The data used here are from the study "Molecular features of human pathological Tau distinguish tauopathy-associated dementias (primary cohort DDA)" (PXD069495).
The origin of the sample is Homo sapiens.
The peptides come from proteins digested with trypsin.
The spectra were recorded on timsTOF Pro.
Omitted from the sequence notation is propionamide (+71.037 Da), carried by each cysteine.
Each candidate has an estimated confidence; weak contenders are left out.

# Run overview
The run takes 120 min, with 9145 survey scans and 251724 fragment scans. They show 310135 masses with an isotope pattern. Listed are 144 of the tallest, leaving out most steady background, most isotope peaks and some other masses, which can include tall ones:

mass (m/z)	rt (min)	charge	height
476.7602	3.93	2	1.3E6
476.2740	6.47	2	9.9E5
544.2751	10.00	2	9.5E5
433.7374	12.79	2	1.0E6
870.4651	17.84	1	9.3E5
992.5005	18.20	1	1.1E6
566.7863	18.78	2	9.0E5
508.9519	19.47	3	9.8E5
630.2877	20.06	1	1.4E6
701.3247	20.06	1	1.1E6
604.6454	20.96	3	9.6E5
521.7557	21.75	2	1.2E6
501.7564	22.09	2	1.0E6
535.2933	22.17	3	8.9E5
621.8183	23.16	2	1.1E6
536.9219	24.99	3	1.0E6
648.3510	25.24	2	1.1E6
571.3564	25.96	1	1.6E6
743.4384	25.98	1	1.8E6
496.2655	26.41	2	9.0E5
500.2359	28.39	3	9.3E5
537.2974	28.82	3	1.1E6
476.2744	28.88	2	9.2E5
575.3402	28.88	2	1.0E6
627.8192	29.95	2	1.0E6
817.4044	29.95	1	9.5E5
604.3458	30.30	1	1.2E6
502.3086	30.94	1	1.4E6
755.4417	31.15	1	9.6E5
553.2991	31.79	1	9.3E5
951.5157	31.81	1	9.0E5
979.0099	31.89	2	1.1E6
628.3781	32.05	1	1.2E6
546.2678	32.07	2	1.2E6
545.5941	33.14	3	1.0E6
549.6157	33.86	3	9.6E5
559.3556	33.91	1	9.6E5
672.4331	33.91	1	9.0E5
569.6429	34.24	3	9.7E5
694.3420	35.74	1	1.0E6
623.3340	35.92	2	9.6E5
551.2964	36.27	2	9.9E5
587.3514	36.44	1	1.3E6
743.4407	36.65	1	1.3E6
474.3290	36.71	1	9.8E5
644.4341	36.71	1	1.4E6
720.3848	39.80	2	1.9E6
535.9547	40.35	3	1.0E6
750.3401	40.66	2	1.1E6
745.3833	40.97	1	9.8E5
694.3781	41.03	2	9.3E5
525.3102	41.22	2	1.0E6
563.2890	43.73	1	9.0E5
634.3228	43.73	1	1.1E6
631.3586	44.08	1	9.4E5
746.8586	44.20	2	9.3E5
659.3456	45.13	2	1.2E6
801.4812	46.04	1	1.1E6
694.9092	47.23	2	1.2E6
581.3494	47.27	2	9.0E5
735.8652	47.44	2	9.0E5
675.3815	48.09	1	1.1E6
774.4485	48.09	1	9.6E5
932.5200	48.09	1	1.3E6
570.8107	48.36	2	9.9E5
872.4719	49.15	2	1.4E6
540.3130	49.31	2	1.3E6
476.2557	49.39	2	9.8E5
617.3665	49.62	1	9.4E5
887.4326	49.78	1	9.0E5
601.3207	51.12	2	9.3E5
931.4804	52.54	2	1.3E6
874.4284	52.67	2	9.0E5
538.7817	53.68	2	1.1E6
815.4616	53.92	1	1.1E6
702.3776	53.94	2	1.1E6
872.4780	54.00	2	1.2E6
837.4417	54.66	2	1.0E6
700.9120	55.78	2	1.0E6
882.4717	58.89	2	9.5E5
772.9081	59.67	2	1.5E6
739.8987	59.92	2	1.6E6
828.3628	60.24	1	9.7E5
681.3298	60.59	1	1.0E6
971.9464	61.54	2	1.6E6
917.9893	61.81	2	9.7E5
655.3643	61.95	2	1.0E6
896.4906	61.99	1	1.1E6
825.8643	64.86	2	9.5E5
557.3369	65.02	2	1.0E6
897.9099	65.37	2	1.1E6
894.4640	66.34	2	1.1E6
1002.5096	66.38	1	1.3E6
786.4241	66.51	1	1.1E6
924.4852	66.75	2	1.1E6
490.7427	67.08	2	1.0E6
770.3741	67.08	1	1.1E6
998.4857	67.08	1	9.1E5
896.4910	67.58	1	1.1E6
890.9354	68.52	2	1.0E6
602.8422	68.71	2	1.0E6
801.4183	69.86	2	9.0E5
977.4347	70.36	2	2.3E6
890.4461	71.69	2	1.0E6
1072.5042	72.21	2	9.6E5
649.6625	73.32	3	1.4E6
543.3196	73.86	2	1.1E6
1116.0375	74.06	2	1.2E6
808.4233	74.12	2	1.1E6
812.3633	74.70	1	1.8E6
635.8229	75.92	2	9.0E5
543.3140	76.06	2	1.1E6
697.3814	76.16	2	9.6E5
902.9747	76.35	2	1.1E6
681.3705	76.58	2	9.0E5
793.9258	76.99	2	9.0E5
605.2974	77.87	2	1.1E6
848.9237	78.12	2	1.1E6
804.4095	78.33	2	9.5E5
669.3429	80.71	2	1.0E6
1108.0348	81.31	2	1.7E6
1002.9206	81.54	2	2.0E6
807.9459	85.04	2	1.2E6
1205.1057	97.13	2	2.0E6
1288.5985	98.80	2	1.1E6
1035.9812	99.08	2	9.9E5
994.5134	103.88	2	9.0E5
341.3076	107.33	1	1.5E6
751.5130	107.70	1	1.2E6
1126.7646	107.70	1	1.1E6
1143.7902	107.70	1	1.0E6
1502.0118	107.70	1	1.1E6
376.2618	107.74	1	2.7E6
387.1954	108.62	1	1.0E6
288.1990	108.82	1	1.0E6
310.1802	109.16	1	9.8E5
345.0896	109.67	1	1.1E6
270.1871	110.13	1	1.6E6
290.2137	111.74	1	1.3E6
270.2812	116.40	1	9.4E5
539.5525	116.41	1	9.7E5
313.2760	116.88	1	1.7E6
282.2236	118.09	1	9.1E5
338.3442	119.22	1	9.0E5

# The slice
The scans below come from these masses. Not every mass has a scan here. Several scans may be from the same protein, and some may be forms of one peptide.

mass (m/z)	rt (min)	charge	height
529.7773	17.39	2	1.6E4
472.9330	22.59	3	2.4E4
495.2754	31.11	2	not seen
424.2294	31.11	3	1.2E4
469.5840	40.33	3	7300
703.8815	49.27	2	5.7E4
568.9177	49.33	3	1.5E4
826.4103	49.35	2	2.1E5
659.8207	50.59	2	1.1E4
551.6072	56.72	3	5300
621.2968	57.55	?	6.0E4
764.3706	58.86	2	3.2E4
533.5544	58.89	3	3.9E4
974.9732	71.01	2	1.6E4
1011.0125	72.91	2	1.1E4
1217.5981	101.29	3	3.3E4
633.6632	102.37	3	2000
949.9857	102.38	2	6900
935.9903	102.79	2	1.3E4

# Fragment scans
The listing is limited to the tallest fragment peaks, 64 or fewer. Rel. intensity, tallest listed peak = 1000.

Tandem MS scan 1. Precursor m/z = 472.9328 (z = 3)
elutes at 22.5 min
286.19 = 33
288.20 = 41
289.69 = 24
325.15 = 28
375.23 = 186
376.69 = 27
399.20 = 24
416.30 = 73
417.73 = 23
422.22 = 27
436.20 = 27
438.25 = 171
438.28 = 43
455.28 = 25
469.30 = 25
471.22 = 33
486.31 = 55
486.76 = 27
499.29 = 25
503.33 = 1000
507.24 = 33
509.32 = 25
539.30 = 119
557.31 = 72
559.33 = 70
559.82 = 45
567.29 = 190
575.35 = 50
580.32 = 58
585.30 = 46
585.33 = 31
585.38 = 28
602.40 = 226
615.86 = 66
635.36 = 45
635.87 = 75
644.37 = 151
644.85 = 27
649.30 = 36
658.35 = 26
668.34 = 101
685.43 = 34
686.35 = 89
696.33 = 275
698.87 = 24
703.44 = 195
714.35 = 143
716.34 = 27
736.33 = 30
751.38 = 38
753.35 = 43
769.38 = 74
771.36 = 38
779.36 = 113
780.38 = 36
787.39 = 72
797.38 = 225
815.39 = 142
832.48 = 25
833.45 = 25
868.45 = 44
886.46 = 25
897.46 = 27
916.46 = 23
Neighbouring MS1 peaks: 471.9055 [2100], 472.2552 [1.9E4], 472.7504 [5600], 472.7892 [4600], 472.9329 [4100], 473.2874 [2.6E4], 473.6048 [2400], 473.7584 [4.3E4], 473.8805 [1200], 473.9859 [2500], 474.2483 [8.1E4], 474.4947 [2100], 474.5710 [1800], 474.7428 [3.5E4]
Peak identities:
* 286.19 = y2-17
* 416.30 = y3
* 438.25 = b4-18
* 486.31 = y4-17
* 503.33 = y4
* 557.31 = a5
* 559.33 = y9^2
* 567.29 = b5-18
* 585.30 = b5
* 585.38 = y5-17
* 602.40 = y5
* 615.86 = y10^2
* 635.36 = y11-18^2
* 644.37 = y11^2
* 685.43 = y6-18
* 686.35 = a6
* 696.33 = b6-18
* 703.44 = y6
* 714.35 = b6
* 787.39 = a7
* 797.38 = b7-18
* 815.39 = b7
* 832.48 = y7
Candidate: EGIREETVSLRK (prob. 99%)

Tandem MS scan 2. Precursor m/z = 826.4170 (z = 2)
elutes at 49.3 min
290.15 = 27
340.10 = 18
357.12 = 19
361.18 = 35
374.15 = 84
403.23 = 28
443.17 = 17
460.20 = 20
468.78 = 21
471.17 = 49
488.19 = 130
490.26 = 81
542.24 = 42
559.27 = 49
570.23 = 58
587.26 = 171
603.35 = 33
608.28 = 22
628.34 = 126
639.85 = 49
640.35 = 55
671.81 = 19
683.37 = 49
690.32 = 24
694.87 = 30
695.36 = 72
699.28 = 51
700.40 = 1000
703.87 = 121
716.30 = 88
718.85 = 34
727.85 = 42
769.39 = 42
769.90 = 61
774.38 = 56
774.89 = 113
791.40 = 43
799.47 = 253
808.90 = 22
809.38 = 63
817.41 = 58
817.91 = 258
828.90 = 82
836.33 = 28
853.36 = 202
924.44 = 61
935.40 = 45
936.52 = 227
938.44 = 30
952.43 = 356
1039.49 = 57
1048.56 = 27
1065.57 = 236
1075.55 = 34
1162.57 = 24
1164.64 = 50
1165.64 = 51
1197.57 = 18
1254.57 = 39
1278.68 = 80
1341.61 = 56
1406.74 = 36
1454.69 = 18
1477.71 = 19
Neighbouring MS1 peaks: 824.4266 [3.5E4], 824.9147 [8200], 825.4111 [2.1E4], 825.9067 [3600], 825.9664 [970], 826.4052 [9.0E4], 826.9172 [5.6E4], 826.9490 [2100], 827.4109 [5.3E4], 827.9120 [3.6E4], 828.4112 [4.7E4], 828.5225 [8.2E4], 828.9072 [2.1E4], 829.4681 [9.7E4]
Peak identities:
* 290.15 = y2
* 357.12 = b3-17
* 374.15 = b3
* 403.23 = y3
* 460.20 = a4
* 471.17 = b4-17
* 488.19 = b4
* 490.26 = y4
* 559.27 = a5
* 570.23 = b5-17
* 587.26 = b5
* 603.35 = y5
* 639.85 = y11^2
* 640.35 = y11^2 isotope
* 683.37 = y6-17
* 694.87 = y12-18^2
* 695.36 = y12-17^2
* 699.28 = b6-17
* 700.40 = y6
* 703.87 = y12^2
* 716.30 = b6
* 769.39 = y13^2
* 769.90 = y13^2 isotope
* 799.47 = y7
* 817.41 = precursor-18^2
* 817.91 = precursor-17^2
* 836.33 = b7-17
* 853.36 = b7
* 924.44 = a8
* 935.40 = b8-17
* 936.52 = y8
* 952.43 = b8
* 1048.56 = y9-17
* 1065.57 = y9
* 1162.57 = b10
* 1164.64 = y10
* 1165.64 = y10 isotope
* 1278.68 = y11
* 1406.74 = y12
* 1477.71 = b13
Candidate: NMQNVEHVPLSLDR (prob. 99%)

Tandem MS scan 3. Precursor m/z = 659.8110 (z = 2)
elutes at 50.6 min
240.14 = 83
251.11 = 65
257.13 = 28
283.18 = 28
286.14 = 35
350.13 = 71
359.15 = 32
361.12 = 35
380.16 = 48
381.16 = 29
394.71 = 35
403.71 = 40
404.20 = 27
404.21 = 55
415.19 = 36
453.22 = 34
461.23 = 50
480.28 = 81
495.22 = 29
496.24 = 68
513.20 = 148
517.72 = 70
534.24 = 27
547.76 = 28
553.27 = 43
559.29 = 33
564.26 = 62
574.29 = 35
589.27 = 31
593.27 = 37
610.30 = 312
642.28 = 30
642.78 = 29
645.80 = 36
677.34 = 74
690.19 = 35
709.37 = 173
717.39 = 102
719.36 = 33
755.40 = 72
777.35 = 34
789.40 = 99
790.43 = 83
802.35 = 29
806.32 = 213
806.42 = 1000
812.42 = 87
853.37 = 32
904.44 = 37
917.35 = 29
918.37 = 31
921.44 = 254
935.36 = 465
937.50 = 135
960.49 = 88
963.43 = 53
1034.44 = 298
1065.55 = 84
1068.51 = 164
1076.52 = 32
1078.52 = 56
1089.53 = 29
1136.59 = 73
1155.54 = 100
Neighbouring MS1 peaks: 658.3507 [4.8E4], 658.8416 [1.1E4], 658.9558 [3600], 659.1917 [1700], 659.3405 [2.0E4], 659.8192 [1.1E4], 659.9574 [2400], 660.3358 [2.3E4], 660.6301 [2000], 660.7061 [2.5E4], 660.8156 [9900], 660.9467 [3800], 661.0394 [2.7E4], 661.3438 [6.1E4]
Peak identities:
* 251.11 = b2
* 380.16 = b3-18
* 394.71 = y7-18^2
* 403.71 = y7^2
* 461.23 = y8^2
* 513.20 = b4
* 553.27 = y4
* 593.27 = y5-17
* 610.30 = y5
* 709.37 = y6
* 789.40 = y7-17
* 806.42 = y7
* 853.37 = b8
* 921.44 = y8
* 1068.51 = y9
* 1155.54 = y10
Candidate: YSFDPVGSYQR (prob. 99%)

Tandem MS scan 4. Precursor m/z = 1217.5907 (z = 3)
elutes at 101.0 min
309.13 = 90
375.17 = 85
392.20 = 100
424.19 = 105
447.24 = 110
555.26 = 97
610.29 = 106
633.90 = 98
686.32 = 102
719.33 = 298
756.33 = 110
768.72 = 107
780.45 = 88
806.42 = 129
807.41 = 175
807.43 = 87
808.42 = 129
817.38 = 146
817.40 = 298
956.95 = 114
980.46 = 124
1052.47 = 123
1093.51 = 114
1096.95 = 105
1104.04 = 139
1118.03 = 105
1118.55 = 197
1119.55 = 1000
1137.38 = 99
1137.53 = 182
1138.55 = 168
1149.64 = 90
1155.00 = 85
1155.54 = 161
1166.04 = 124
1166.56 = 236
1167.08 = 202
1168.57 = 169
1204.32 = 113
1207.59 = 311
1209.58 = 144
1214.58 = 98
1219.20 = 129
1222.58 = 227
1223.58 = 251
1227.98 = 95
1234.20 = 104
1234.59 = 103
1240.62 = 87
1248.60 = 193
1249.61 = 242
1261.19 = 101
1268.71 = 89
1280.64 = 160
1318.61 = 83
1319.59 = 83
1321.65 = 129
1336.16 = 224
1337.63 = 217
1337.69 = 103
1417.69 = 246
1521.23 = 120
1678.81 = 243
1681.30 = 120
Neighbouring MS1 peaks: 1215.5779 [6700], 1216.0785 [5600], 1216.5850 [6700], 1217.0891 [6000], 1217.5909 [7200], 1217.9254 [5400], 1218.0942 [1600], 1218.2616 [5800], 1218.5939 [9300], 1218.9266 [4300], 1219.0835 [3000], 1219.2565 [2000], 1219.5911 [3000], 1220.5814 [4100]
Relative to scan 3, this peptide measures about 2332.14 Da heavier. Shared peaks include scan 3's y5, y7 and y10.
Peak identities:
* 392.20 = b3
* 424.19 = int(PYY)
* 555.26 = b4
* 610.29 = y5
* 686.32 = int(PYYVY)
* 806.42 = y7
* 817.38 = b6
* 980.46 = b7
* 1052.47 = y19^2
* 1119.55 = y30^3
* 1137.53 = y21^2
* 1155.54 = y10
* 1166.04 = y22^2
* 1167.08 = b21^2
* 1207.59 = b9
* 1222.58 = y23^2
* 1248.60 = b22^2
* 1318.61 = y11
* 1336.16 = y25^2
* 1417.69 = y12
* 1521.23 = b27^2
* 1678.81 = y30^2
Candidate: FFPYYVYNIIGGLDEEGKGAVYSFDPVGSYQR (prob. 90%)

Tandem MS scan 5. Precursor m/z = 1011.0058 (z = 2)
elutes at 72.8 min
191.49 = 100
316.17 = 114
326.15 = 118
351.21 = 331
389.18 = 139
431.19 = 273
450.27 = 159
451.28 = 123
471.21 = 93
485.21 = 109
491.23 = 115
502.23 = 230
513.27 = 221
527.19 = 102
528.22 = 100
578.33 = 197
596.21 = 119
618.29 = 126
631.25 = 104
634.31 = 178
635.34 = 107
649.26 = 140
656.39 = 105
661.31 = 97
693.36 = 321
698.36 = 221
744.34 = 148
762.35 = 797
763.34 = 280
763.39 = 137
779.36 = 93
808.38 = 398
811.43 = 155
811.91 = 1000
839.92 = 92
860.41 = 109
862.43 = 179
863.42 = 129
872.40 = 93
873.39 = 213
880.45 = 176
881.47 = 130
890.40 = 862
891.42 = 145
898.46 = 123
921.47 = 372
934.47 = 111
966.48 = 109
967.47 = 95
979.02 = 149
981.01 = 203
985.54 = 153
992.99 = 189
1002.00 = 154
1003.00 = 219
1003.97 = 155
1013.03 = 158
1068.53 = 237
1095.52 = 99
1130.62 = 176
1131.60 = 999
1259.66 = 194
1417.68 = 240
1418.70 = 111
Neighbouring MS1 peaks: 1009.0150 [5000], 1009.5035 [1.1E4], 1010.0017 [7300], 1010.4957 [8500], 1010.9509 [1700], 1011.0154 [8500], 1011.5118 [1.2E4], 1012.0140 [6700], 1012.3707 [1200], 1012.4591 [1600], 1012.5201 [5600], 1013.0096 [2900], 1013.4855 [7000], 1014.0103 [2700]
Peak identities:
* 326.15 = b5-18
* 351.21 = y3
* 389.18 = int(M[+15.9949]LQ)
* 431.19 = b6
* 450.27 = y4
* 502.23 = b7
* 578.33 = y5
* 631.25 = b8-18
* 649.26 = b8
* 693.36 = y6
* 744.34 = b9-18
* 762.35 = b9
* 808.38 = y7
* 872.40 = b10-18
* 873.39 = b10-17
* 890.40 = b10
* 921.47 = y8
* 966.48 = y19-18^2
* 1002.00 = precursor-18^2
* 1131.60 = y10
* 1259.66 = y11
Candidate: AGGSASAM[+15.9949]LQPLLDN[+0.9840]QVGFK (prob. 95%)

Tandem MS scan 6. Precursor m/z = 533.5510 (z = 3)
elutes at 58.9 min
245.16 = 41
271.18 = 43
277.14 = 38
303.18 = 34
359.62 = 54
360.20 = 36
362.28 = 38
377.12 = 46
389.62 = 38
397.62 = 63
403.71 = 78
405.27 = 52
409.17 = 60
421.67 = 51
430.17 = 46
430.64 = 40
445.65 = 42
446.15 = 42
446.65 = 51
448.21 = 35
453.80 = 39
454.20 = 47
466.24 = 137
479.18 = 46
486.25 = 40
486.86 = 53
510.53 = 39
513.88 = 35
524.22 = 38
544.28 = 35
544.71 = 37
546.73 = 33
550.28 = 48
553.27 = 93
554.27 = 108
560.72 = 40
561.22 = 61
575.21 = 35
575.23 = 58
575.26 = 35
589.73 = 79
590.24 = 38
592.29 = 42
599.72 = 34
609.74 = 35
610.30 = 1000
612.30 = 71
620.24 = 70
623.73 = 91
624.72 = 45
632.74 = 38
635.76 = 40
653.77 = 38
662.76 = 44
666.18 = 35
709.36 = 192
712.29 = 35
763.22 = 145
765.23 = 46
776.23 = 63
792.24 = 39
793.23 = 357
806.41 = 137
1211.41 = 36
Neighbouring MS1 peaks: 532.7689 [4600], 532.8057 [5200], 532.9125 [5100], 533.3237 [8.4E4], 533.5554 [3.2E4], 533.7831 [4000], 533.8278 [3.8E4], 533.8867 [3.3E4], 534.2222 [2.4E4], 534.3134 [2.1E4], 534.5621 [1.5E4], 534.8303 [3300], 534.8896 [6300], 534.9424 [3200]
Against scan 3, this peptide measures about 280.02 Da heavier. Shared peaks include that scan's y4, y5, y6, y7 and y7^2. Shifted by that mass: scan 3's b4 to 793.23 (b7 here).
Peak identities:
* 277.14 = y4^2
* 303.18 = y2
* 403.71 = y7^2
* 466.24 = y3
* 553.27 = y4
* 561.22 = y9^2
* 592.29 = y5-18
* 610.30 = y5
* 709.36 = y6
* 793.23 = b7
* 806.41 = y7
Candidate: GAVYSFDPVGSYQR with an iron(III) ion in place of three protons (+52.911 Da) (unlocalised) (prob. 90%)

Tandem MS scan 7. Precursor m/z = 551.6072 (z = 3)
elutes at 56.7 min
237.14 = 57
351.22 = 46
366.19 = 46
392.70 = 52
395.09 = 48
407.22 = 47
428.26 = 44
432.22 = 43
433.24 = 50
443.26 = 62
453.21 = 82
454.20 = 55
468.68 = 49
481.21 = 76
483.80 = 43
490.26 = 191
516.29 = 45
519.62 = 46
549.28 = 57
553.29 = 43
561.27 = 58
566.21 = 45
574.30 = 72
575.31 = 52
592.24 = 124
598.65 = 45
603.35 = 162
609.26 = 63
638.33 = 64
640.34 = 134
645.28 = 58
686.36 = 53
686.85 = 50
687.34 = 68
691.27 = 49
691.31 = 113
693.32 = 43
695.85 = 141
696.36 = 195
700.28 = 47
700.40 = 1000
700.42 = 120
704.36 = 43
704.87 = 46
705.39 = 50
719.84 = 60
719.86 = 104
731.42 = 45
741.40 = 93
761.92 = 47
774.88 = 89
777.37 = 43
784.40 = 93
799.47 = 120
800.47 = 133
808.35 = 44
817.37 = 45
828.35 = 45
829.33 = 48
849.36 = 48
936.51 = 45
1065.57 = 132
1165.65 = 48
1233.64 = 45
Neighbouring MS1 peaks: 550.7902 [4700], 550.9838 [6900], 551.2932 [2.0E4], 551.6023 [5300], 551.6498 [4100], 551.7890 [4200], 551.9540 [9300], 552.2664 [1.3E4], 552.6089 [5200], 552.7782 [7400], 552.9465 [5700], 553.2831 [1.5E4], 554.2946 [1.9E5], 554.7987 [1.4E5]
Relative to scan 2, the neutral mass is about 0.98 Da heavier. Recurring here: scan 2's y4, y5, y6, y7, y8 and y9. Moved by the same mass, divided by the ion's charge: scan 2's y11^2 to 640.34, y12^2 to 704.36.
Peak identities:
* 490.26 = y4
* 603.35 = y5
* 640.34 = y11^2
* 695.85 = y12-17^2
* 696.36 = y12-17^2 isotope
* 700.40 = y6
* 704.36 = y12^2
* 704.87 = y12^2 isotope
* 799.47 = y7
* 936.51 = y8
* 1065.57 = y9
Candidate: NMQN[+0.9840]VEHVPLSLDR (prob. 90%)

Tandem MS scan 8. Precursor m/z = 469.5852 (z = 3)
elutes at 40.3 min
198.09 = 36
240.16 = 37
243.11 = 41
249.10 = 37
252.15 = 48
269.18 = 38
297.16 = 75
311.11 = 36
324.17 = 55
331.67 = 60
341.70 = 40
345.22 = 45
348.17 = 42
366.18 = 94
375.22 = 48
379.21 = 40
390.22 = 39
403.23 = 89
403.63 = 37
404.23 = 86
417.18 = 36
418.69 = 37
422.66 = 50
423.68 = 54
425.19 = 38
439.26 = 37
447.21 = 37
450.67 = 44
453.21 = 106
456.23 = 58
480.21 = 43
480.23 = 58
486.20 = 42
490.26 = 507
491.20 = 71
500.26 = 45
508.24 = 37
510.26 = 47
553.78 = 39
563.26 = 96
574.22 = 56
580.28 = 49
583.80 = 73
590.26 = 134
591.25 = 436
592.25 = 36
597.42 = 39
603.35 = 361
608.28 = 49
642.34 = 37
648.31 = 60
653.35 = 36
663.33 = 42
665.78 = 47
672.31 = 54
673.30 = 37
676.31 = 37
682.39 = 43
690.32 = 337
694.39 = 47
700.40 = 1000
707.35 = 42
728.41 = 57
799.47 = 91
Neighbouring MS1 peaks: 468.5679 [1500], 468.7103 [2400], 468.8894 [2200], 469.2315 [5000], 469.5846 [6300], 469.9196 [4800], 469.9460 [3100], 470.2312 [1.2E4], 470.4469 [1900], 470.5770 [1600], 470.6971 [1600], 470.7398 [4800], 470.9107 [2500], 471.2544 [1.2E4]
Compared with scan 2, the neutral mass is about 245.09 Da lighter. Recurring here: that scan's y3, y4, y5, y6 and y7. Shifted by that mass: scan 2's b4 to 243.11 (b2 here), b7 to 608.28 (b5 here), b8 to 707.35 (b6 here).
Peak identities:
* 243.11 = b2
* 324.17 = b3-18
* 341.70 = y6-18^2
* 348.17 = int(VEH-18)
* 366.18 = int(VEH)
* 403.23 = y3
* 453.21 = b4-18
* 480.23 = int(NVEH)
* 490.26 = y4
* 580.28 = a5
* 590.26 = b5-18
* 591.25 = b5-17
* 603.35 = y5
* 608.28 = b5
* 682.39 = y6-18
* 690.32 = b6-17
* 700.40 = y6
* 707.35 = b6
* 799.47 = y7
Candidate: QNVEHVPLSLDR (prob. 99%)

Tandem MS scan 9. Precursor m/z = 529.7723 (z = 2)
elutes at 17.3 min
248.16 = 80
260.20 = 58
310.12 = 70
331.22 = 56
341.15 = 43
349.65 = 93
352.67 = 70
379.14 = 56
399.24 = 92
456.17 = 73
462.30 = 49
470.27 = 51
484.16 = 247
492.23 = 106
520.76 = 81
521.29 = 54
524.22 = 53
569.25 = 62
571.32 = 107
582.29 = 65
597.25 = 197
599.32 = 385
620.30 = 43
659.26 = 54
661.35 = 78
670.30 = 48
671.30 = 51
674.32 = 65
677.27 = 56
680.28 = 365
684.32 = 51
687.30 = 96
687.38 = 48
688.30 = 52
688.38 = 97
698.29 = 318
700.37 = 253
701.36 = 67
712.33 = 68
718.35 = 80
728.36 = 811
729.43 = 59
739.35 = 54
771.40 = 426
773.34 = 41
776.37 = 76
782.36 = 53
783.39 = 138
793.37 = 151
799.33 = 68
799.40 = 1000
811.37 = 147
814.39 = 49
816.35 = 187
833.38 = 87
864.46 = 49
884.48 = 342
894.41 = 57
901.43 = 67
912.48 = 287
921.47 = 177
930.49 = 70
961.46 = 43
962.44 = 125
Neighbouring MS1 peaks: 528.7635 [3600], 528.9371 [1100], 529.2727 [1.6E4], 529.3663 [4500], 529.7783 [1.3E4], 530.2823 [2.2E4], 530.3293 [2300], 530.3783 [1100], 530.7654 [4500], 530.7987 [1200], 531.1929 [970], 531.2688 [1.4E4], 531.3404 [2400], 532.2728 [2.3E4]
Peak identities:
* 248.16 = y2
* 310.12 = b3
* 349.65 = b6^2
* 456.17 = a4
* 462.30 = y4
* 484.16 = b4
* 520.76 = precursor-18^2
* 569.25 = a5
* 597.25 = b5
* 670.30 = a6
* 680.28 = b6-18
* 698.29 = b6
* 783.39 = a7
* 793.37 = b7-18
* 811.37 = b7
* 864.46 = y7
* 894.41 = b8-18
* 921.47 = y8
Candidate: HGDCLTLTK (prob. 99%)

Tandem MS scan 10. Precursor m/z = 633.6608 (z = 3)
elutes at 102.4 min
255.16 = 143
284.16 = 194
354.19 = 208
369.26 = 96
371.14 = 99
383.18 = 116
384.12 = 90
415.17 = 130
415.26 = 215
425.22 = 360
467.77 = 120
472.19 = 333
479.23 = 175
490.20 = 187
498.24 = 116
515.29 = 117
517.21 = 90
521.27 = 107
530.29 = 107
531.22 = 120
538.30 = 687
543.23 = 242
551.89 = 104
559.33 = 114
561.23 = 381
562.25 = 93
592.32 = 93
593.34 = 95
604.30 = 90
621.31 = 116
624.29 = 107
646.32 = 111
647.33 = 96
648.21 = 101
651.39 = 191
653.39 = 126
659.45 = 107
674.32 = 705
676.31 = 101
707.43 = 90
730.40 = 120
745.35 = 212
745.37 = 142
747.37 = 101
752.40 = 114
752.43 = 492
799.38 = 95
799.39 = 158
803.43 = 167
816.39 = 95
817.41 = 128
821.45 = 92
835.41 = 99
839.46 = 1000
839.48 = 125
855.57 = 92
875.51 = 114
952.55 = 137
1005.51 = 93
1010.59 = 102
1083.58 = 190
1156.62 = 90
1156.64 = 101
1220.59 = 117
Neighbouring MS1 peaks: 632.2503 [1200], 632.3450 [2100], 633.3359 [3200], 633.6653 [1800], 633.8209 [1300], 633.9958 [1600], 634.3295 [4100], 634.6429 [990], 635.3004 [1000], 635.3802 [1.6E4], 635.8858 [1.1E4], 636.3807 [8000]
Peak identities:
* 415.17 = b4-18
* 415.26 = int(LSTI)
* 425.22 = y3
* 467.77 = y8-18^2
* 472.19 = b5-18
* 490.20 = b5
* 521.27 = y4-17
* 538.30 = y4
* 543.23 = b6-18
* 561.23 = b6
* 646.32 = a7
* 651.39 = y5
* 674.32 = b7
* 745.35 = b8
* 752.43 = y6
* 816.39 = b9
* 821.45 = y7-18
* 839.46 = y7
* 952.55 = y8
* 1083.58 = y9
Candidate: [+27.9949]-AMTTGAIAAMLSTILYSR (prob. 85%)

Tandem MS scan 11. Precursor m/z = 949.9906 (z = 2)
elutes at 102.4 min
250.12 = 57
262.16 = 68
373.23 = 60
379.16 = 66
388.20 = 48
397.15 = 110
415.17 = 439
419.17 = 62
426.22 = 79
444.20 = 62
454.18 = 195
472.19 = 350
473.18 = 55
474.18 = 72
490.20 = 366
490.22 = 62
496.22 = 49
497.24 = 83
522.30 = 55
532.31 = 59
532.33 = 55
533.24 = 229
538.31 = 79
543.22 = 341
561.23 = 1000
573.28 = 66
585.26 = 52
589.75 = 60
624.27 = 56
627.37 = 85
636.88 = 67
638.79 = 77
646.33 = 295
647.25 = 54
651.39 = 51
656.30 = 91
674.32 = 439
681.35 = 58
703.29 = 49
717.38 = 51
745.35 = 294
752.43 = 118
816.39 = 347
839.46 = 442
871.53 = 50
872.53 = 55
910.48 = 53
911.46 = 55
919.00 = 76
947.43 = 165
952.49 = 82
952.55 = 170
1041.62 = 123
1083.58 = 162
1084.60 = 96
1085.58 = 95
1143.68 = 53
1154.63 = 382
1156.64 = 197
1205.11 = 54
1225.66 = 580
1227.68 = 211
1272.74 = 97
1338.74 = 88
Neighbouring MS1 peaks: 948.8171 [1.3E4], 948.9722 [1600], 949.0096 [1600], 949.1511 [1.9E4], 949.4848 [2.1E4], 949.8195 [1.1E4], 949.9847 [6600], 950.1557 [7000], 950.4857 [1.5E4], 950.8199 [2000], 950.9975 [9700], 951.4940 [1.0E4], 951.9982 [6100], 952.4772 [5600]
The same neutral mass as scan 10, at another charge and at about the same time. Shared peaks include that scan's b8, b9, y4, y5, y6, y7, y8 and y9.
Peak identities:
* 262.16 = y2
* 415.17 = b4-18
* 472.19 = b5-18
* 490.20 = b5
* 533.24 = a6
* 538.31 = y4
* 543.22 = b6-18
* 561.23 = b6
* 646.33 = a7
* 651.39 = y5
* 656.30 = b7-18
* 674.32 = b7
* 745.35 = b8
* 752.43 = y6
* 816.39 = b9
* 839.46 = y7
* 947.43 = b10
* 952.55 = y8
* 1083.58 = y9
* 1154.63 = y10
* 1225.66 = y11
* 1338.74 = y12
Candidate: [+27.9949]-AMTTGAIAAMLSTILYSR (prob. 90%)

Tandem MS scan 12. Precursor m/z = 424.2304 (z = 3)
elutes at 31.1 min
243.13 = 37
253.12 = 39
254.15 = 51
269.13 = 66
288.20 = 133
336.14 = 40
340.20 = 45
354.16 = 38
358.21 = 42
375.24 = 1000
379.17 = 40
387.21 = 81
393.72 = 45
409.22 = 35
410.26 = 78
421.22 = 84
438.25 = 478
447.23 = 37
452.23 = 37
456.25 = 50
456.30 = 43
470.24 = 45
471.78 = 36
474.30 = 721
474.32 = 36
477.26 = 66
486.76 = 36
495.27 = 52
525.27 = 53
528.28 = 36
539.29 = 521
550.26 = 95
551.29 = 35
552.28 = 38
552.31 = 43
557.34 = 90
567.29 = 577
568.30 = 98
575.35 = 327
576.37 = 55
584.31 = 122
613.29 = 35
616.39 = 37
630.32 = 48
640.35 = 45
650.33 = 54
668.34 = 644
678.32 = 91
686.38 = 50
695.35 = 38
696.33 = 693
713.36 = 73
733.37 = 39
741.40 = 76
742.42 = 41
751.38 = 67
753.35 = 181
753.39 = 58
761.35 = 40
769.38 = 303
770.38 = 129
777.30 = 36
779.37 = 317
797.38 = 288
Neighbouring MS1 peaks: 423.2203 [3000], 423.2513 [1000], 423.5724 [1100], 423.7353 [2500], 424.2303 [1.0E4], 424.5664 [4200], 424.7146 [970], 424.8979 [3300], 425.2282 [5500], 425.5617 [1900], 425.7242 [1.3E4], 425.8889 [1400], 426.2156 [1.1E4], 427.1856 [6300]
Peak identities:
* 254.15 = a3
* 288.20 = y2
* 358.21 = y3-17
* 375.24 = y3
* 410.26 = a4
* 421.22 = b4-17
* 438.25 = b4
* 456.30 = y4-18
* 474.30 = y4
* 486.76 = y8-17^2
* 495.27 = y8^2
* 528.28 = int(IREE)
* 539.29 = a5
* 550.26 = b5-17
* 557.34 = y5-18
* 567.29 = b5
* 575.35 = y5
* 668.34 = a6
* 678.32 = b6-18
* 686.38 = y6-18
* 696.33 = b6
* 769.38 = a7
* 779.37 = b7-18
* 797.38 = b7
Candidate: E[-18.0106]GIREETVSLR (prob. 65%) / EGIRE[-18.0106]ETVSLR (prob. 10%) / EGIREE[-18.0106]TVSLR (prob. 5%)
The fragments leave the site open.

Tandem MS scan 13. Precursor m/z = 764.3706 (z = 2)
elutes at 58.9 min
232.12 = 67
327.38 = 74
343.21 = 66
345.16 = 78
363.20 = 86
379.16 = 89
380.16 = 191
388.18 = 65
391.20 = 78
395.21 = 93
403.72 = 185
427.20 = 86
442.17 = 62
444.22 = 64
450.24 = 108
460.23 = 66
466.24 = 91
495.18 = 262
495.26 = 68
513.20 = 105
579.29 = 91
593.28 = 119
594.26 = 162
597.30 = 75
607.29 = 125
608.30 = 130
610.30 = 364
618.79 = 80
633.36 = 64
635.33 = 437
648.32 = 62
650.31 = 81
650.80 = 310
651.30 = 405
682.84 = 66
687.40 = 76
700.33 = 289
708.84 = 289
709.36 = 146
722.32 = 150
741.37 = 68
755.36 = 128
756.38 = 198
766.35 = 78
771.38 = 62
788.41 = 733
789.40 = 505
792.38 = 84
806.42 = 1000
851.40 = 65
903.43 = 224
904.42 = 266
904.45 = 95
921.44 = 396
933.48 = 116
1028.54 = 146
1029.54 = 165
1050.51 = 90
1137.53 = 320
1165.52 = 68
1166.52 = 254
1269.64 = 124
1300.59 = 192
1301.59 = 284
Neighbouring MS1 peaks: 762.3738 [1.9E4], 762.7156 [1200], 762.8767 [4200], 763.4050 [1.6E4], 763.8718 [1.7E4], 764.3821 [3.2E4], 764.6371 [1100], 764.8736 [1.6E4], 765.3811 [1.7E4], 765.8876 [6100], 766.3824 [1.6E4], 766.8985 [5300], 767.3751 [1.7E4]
Against scan 6, the neutral mass is about 70.90 Da lighter. Recurring here: that scan's y3, y5, y6, y7 and y7^2. Shifted by that mass: scan 6's b7 to 722.32.
Peak identities:
* 379.16 = int(SYQ)
* 391.20 = b4
* 395.21 = y7-17^2
* 403.72 = y7^2
* 460.23 = b5
* 466.24 = y3
* 579.29 = a6
* 607.29 = b6
* 610.30 = y5
* 650.80 = y11^2
* 651.30 = y11^2 isotope
* 700.33 = y12^2
* 709.36 = y6
* 722.32 = b7
* 755.36 = precursor-18^2
* 788.41 = y7-18
* 789.40 = y7-17
* 806.42 = y7
* 903.43 = y8-18
* 904.42 = y8-17
* 921.44 = y8
* 1050.51 = y9-18
* 1137.53 = y10
* 1300.59 = y11
* 1301.59 = y11 isotope
Candidate: GAVYS[-18.0106]FDPVGSYQR (prob. 70%) / GAVYSFD[-18.0106]PVGSYQR (prob. 10%)
The fragments leave the site open.

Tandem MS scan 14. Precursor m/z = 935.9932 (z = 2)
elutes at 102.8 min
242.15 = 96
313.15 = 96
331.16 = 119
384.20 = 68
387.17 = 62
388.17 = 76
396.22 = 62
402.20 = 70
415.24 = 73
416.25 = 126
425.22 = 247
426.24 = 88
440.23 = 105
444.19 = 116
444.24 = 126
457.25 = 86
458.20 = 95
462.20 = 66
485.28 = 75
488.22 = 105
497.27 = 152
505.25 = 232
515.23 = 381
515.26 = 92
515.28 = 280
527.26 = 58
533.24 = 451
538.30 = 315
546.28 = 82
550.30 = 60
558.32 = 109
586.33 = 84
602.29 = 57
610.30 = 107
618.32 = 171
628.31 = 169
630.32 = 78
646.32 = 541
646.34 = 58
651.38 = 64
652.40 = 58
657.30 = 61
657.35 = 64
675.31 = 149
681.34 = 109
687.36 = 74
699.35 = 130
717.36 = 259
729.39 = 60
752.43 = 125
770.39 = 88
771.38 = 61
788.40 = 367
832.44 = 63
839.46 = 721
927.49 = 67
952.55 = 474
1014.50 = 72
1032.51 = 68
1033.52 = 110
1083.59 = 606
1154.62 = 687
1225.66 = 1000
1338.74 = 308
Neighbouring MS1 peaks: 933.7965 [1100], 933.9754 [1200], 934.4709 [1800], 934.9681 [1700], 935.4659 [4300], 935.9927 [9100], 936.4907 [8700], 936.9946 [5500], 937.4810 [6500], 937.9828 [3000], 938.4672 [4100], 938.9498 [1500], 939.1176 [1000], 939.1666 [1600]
Compared with scan 10, this peptide measures about 27.99 Da lighter. Recurring here: scan 10's y3, y4, y5, y6, y7, y8 and y9. Moved by the same mass: scan 10's b5 to 462.20, b6 to 533.24, b7 to 646.32, b8 to 717.36, b9 to 788.40.
Peak identities:
* 242.15 = int(GAI)
* 331.16 = int(TTGA)
* 387.17 = b4-18
* 425.22 = y3
* 444.19 = b5-18
* 462.20 = b5
* 505.25 = a6
* 515.23 = b6-18
* 533.24 = b6
* 538.30 = y4
* 628.31 = b7-18
* 646.32 = b7
* 651.38 = y5
* 699.35 = b8-18
* 717.36 = b8
* 752.43 = y6
* 770.39 = b9-18
* 788.40 = b9
* 839.46 = y7
* 927.49 = precursor-17^2
* 952.55 = y8
* 1014.50 = b11-18
* 1032.51 = b11
* 1083.59 = y9
* 1154.62 = y10
* 1225.66 = y11
* 1338.74 = y12
Candidate: AMTTGAIAAMLSTILYSR (prob. 99%)

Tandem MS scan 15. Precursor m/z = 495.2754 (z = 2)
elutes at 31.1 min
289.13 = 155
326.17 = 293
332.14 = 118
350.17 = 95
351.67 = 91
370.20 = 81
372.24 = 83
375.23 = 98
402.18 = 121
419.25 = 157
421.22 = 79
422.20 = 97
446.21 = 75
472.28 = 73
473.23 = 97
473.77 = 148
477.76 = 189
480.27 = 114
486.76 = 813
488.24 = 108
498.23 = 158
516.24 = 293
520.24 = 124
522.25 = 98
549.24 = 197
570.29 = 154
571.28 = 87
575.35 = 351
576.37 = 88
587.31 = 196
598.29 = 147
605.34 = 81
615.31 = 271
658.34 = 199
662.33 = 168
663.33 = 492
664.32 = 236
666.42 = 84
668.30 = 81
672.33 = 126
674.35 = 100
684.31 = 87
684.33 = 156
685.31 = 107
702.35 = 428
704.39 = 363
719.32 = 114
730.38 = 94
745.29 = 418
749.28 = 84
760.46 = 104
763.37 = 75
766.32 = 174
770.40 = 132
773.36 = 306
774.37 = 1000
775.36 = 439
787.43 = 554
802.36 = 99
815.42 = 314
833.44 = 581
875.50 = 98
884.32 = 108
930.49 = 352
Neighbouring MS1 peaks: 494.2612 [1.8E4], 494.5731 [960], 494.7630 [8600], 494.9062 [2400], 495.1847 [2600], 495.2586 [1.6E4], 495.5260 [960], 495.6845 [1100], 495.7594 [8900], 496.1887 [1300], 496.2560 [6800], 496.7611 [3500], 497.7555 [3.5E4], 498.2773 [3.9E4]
Peak identities:
* 351.67 = b6^2
* 375.23 = y3
* 486.76 = precursor-17^2
* 488.24 = a4
* 498.23 = b4-18
* 516.24 = b4
* 575.35 = y5
* 587.31 = a5
* 598.29 = b5-17
* 615.31 = b5
* 674.35 = a6
* 684.33 = b6-18
* 685.31 = b6-17
* 702.35 = b6
* 704.39 = y6
* 787.43 = a7
* 815.42 = b7
* 833.44 = y7
Candidate: REETVSLR (prob. 99%)

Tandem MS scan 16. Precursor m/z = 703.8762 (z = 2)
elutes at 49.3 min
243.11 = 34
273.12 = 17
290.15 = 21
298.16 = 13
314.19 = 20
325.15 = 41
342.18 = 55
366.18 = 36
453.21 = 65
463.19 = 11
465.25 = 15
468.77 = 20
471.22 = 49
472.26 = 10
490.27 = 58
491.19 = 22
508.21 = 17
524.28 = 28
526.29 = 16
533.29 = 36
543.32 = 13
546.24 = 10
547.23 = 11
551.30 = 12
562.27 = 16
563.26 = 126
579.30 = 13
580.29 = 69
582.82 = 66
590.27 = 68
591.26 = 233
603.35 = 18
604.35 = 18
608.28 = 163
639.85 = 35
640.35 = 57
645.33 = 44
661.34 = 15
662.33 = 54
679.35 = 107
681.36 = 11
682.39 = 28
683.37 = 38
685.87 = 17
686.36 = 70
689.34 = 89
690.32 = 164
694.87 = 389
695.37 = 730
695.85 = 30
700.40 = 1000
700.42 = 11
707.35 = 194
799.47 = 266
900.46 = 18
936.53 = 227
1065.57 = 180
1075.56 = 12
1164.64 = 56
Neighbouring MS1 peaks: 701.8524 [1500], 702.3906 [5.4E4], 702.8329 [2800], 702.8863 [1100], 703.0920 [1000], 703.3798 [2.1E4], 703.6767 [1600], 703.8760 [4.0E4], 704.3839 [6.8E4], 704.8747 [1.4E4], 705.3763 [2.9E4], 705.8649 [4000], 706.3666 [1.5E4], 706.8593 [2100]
The same neutral mass as scan 8, in a different charge state, but 9 min later. The peaks in common include scan 8's b2, b5, b6, y4, y5, y6 and y7.
Peak identities:
* 243.11 = b2
* 273.12 = y2-17
* 290.15 = y2
* 314.19 = a3
* 325.15 = b3-17
* 342.18 = b3
* 366.18 = int(VEH)
* 453.21 = b4-18
* 465.25 = int(VEHV)
* 468.77 = y8^2
* 471.22 = b4
* 472.26 = y4-18
* 490.27 = y4
* 524.28 = y9-18^2
* 526.29 = int(PLSLD)
* 533.29 = y9^2
* 580.29 = a5
* 582.82 = y10^2
* 590.27 = b5-18
* 591.26 = b5-17
* 603.35 = y5
* 608.28 = b5
* 639.85 = y11^2
* 679.35 = a6
* 682.39 = y6-18
* 683.37 = y6-17
* 689.34 = b6-18
* 690.32 = b6-17
* 694.87 = precursor-18^2
* 695.37 = precursor-17^2
* 700.40 = y6
* 707.35 = b6
* 799.47 = y7
* 900.46 = b8-17
* 936.53 = y8
* 1065.57 = y9
* 1164.64 = y10
Candidate: QNVEHVPLSLDR (prob. 99%)

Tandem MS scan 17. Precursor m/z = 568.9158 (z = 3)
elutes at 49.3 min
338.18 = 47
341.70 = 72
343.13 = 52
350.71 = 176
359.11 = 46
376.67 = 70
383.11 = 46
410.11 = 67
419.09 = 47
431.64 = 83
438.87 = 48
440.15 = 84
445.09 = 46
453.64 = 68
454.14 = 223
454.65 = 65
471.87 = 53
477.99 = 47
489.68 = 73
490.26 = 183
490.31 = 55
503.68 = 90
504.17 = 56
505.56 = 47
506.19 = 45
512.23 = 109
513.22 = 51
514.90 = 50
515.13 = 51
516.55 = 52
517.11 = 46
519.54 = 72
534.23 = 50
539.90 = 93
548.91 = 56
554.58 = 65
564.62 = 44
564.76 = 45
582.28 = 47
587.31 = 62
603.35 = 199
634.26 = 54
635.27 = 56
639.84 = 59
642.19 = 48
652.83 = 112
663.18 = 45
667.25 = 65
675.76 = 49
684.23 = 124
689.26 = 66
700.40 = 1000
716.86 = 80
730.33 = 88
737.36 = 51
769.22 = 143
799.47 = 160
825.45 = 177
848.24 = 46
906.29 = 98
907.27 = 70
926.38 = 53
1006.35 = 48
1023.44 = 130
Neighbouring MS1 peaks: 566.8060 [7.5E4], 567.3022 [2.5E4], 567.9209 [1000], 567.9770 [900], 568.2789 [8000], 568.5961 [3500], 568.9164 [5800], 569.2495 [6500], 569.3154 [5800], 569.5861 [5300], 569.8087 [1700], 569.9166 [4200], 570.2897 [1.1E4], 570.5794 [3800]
Peak identities:
* 341.70 = y6-18^2
* 350.71 = y6^2
* 419.09 = int(VE[+52.9115]H)
* 453.64 = b7^2
* 490.26 = y4
* 603.35 = y5
* 700.40 = y6
* 730.33 = y12^2
* 769.22 = b6
* 799.47 = y7
* 906.29 = b7
Candidate: NMQNVEHVPLSLDR plus an iron(III) ion in place of three protons (+52.911 Da), site not determined (prob. 40%)

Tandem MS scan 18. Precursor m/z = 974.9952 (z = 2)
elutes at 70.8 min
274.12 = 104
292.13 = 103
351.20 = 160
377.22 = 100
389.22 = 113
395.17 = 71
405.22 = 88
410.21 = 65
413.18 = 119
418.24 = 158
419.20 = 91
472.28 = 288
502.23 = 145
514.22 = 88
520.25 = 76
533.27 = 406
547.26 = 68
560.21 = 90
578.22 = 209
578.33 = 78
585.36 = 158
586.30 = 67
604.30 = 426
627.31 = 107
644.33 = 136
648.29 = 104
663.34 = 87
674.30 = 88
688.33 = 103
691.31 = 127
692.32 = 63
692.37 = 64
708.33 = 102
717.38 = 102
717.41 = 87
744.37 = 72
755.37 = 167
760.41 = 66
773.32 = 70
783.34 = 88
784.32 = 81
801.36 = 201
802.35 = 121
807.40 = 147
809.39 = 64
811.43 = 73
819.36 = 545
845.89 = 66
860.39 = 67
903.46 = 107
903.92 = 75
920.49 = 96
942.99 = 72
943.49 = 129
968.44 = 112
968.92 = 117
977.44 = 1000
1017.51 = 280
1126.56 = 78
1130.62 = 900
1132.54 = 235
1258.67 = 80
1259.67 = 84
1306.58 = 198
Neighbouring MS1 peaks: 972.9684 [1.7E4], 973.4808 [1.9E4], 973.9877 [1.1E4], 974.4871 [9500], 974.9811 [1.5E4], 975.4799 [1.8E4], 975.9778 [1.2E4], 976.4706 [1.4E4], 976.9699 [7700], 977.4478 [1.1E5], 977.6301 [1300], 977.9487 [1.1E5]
Peak identities:
* 351.20 = y3
* 413.18 = b6-18
* 514.22 = b7-64
* 560.21 = b7-18
* 578.22 = b7
* 578.33 = y5
* 627.31 = b8-64
* 691.31 = b8
* 692.37 = y6
* 755.37 = b9-64
* 801.36 = b9-18
* 802.35 = b9-17
* 807.40 = y7
* 819.36 = b9
* 903.46 = y8-17
* 920.49 = y8
* 942.99 = precursor-64^2
* 943.49 = precursor-64^2 isotope
* 1130.62 = y10
* 1258.67 = y11
* 1259.67 = y11 isotope
Candidate: GGSASAM[+15.9949]LQPLLDNQVGFK (prob. 90%)

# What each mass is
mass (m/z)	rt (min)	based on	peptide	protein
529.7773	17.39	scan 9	HGDCLTLTK	PSMB1
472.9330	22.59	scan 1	EGIREETVSLRK	PSMB1
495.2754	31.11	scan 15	REETVSLR	PSMB1
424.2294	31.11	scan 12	E[-18.0106]GIREETVSLR (site uncertain)	PSMB1
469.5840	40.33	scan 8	QNVEHVPLSLDR	PSMB1
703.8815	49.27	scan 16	QNVEHVPLSLDR	PSMB1
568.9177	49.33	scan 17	NMQNVEHVPLSLDR + an iron(III) ion in place of three protons (+52.911 Da) (site open) (only a guess)	PSMB1, if the peptide is right
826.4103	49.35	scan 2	NMQNVEHVPLSLDR	PSMB1
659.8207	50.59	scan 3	YSFDPVGSYQR	PSMB1
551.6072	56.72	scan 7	NMQN[+0.9840]VEHVPLSLDR	PSMB1
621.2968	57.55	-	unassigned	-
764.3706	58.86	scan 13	GAVYS[-18.0106]FDPVGSYQR (uncertain)	PSMB1, if the peptide is right
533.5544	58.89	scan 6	GAVYSFDPVGSYQR plus an iron(III) ion in place of three protons (+52.911 Da), site not determined	PSMB1
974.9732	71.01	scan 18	GGSASAM[+15.9949]LQPLLDNQVGFK	PSMB1
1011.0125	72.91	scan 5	AGGSASAM[+15.9949]LQPLLDN[+0.9840]QVGFK	PSMB1
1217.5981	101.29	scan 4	FFPYYVYNIIGGLDEEGKGAVYSFDPVGSYQR	PSMB1
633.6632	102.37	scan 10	[+27.9949]-AMTTGAIAAMLSTILYSR	PSMB1
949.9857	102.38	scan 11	[+27.9949]-AMTTGAIAAMLSTILYSR	PSMB1
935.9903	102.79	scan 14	AMTTGAIAAMLSTILYSR	PSMB1

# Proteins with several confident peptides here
- Scans 1, 2, 3, 4, 5, 6, 7, 8, 9, 10, 11, 12, 14, 15, 16 and 18: 12 peptides of Proteasome subunit beta type-1 (PSMB1, P20618). These scans cover residues 86-94, 110-127, 129-160, 165-198 and 229-240 of its 241 residues. Scans 13 and 17 may belong here too.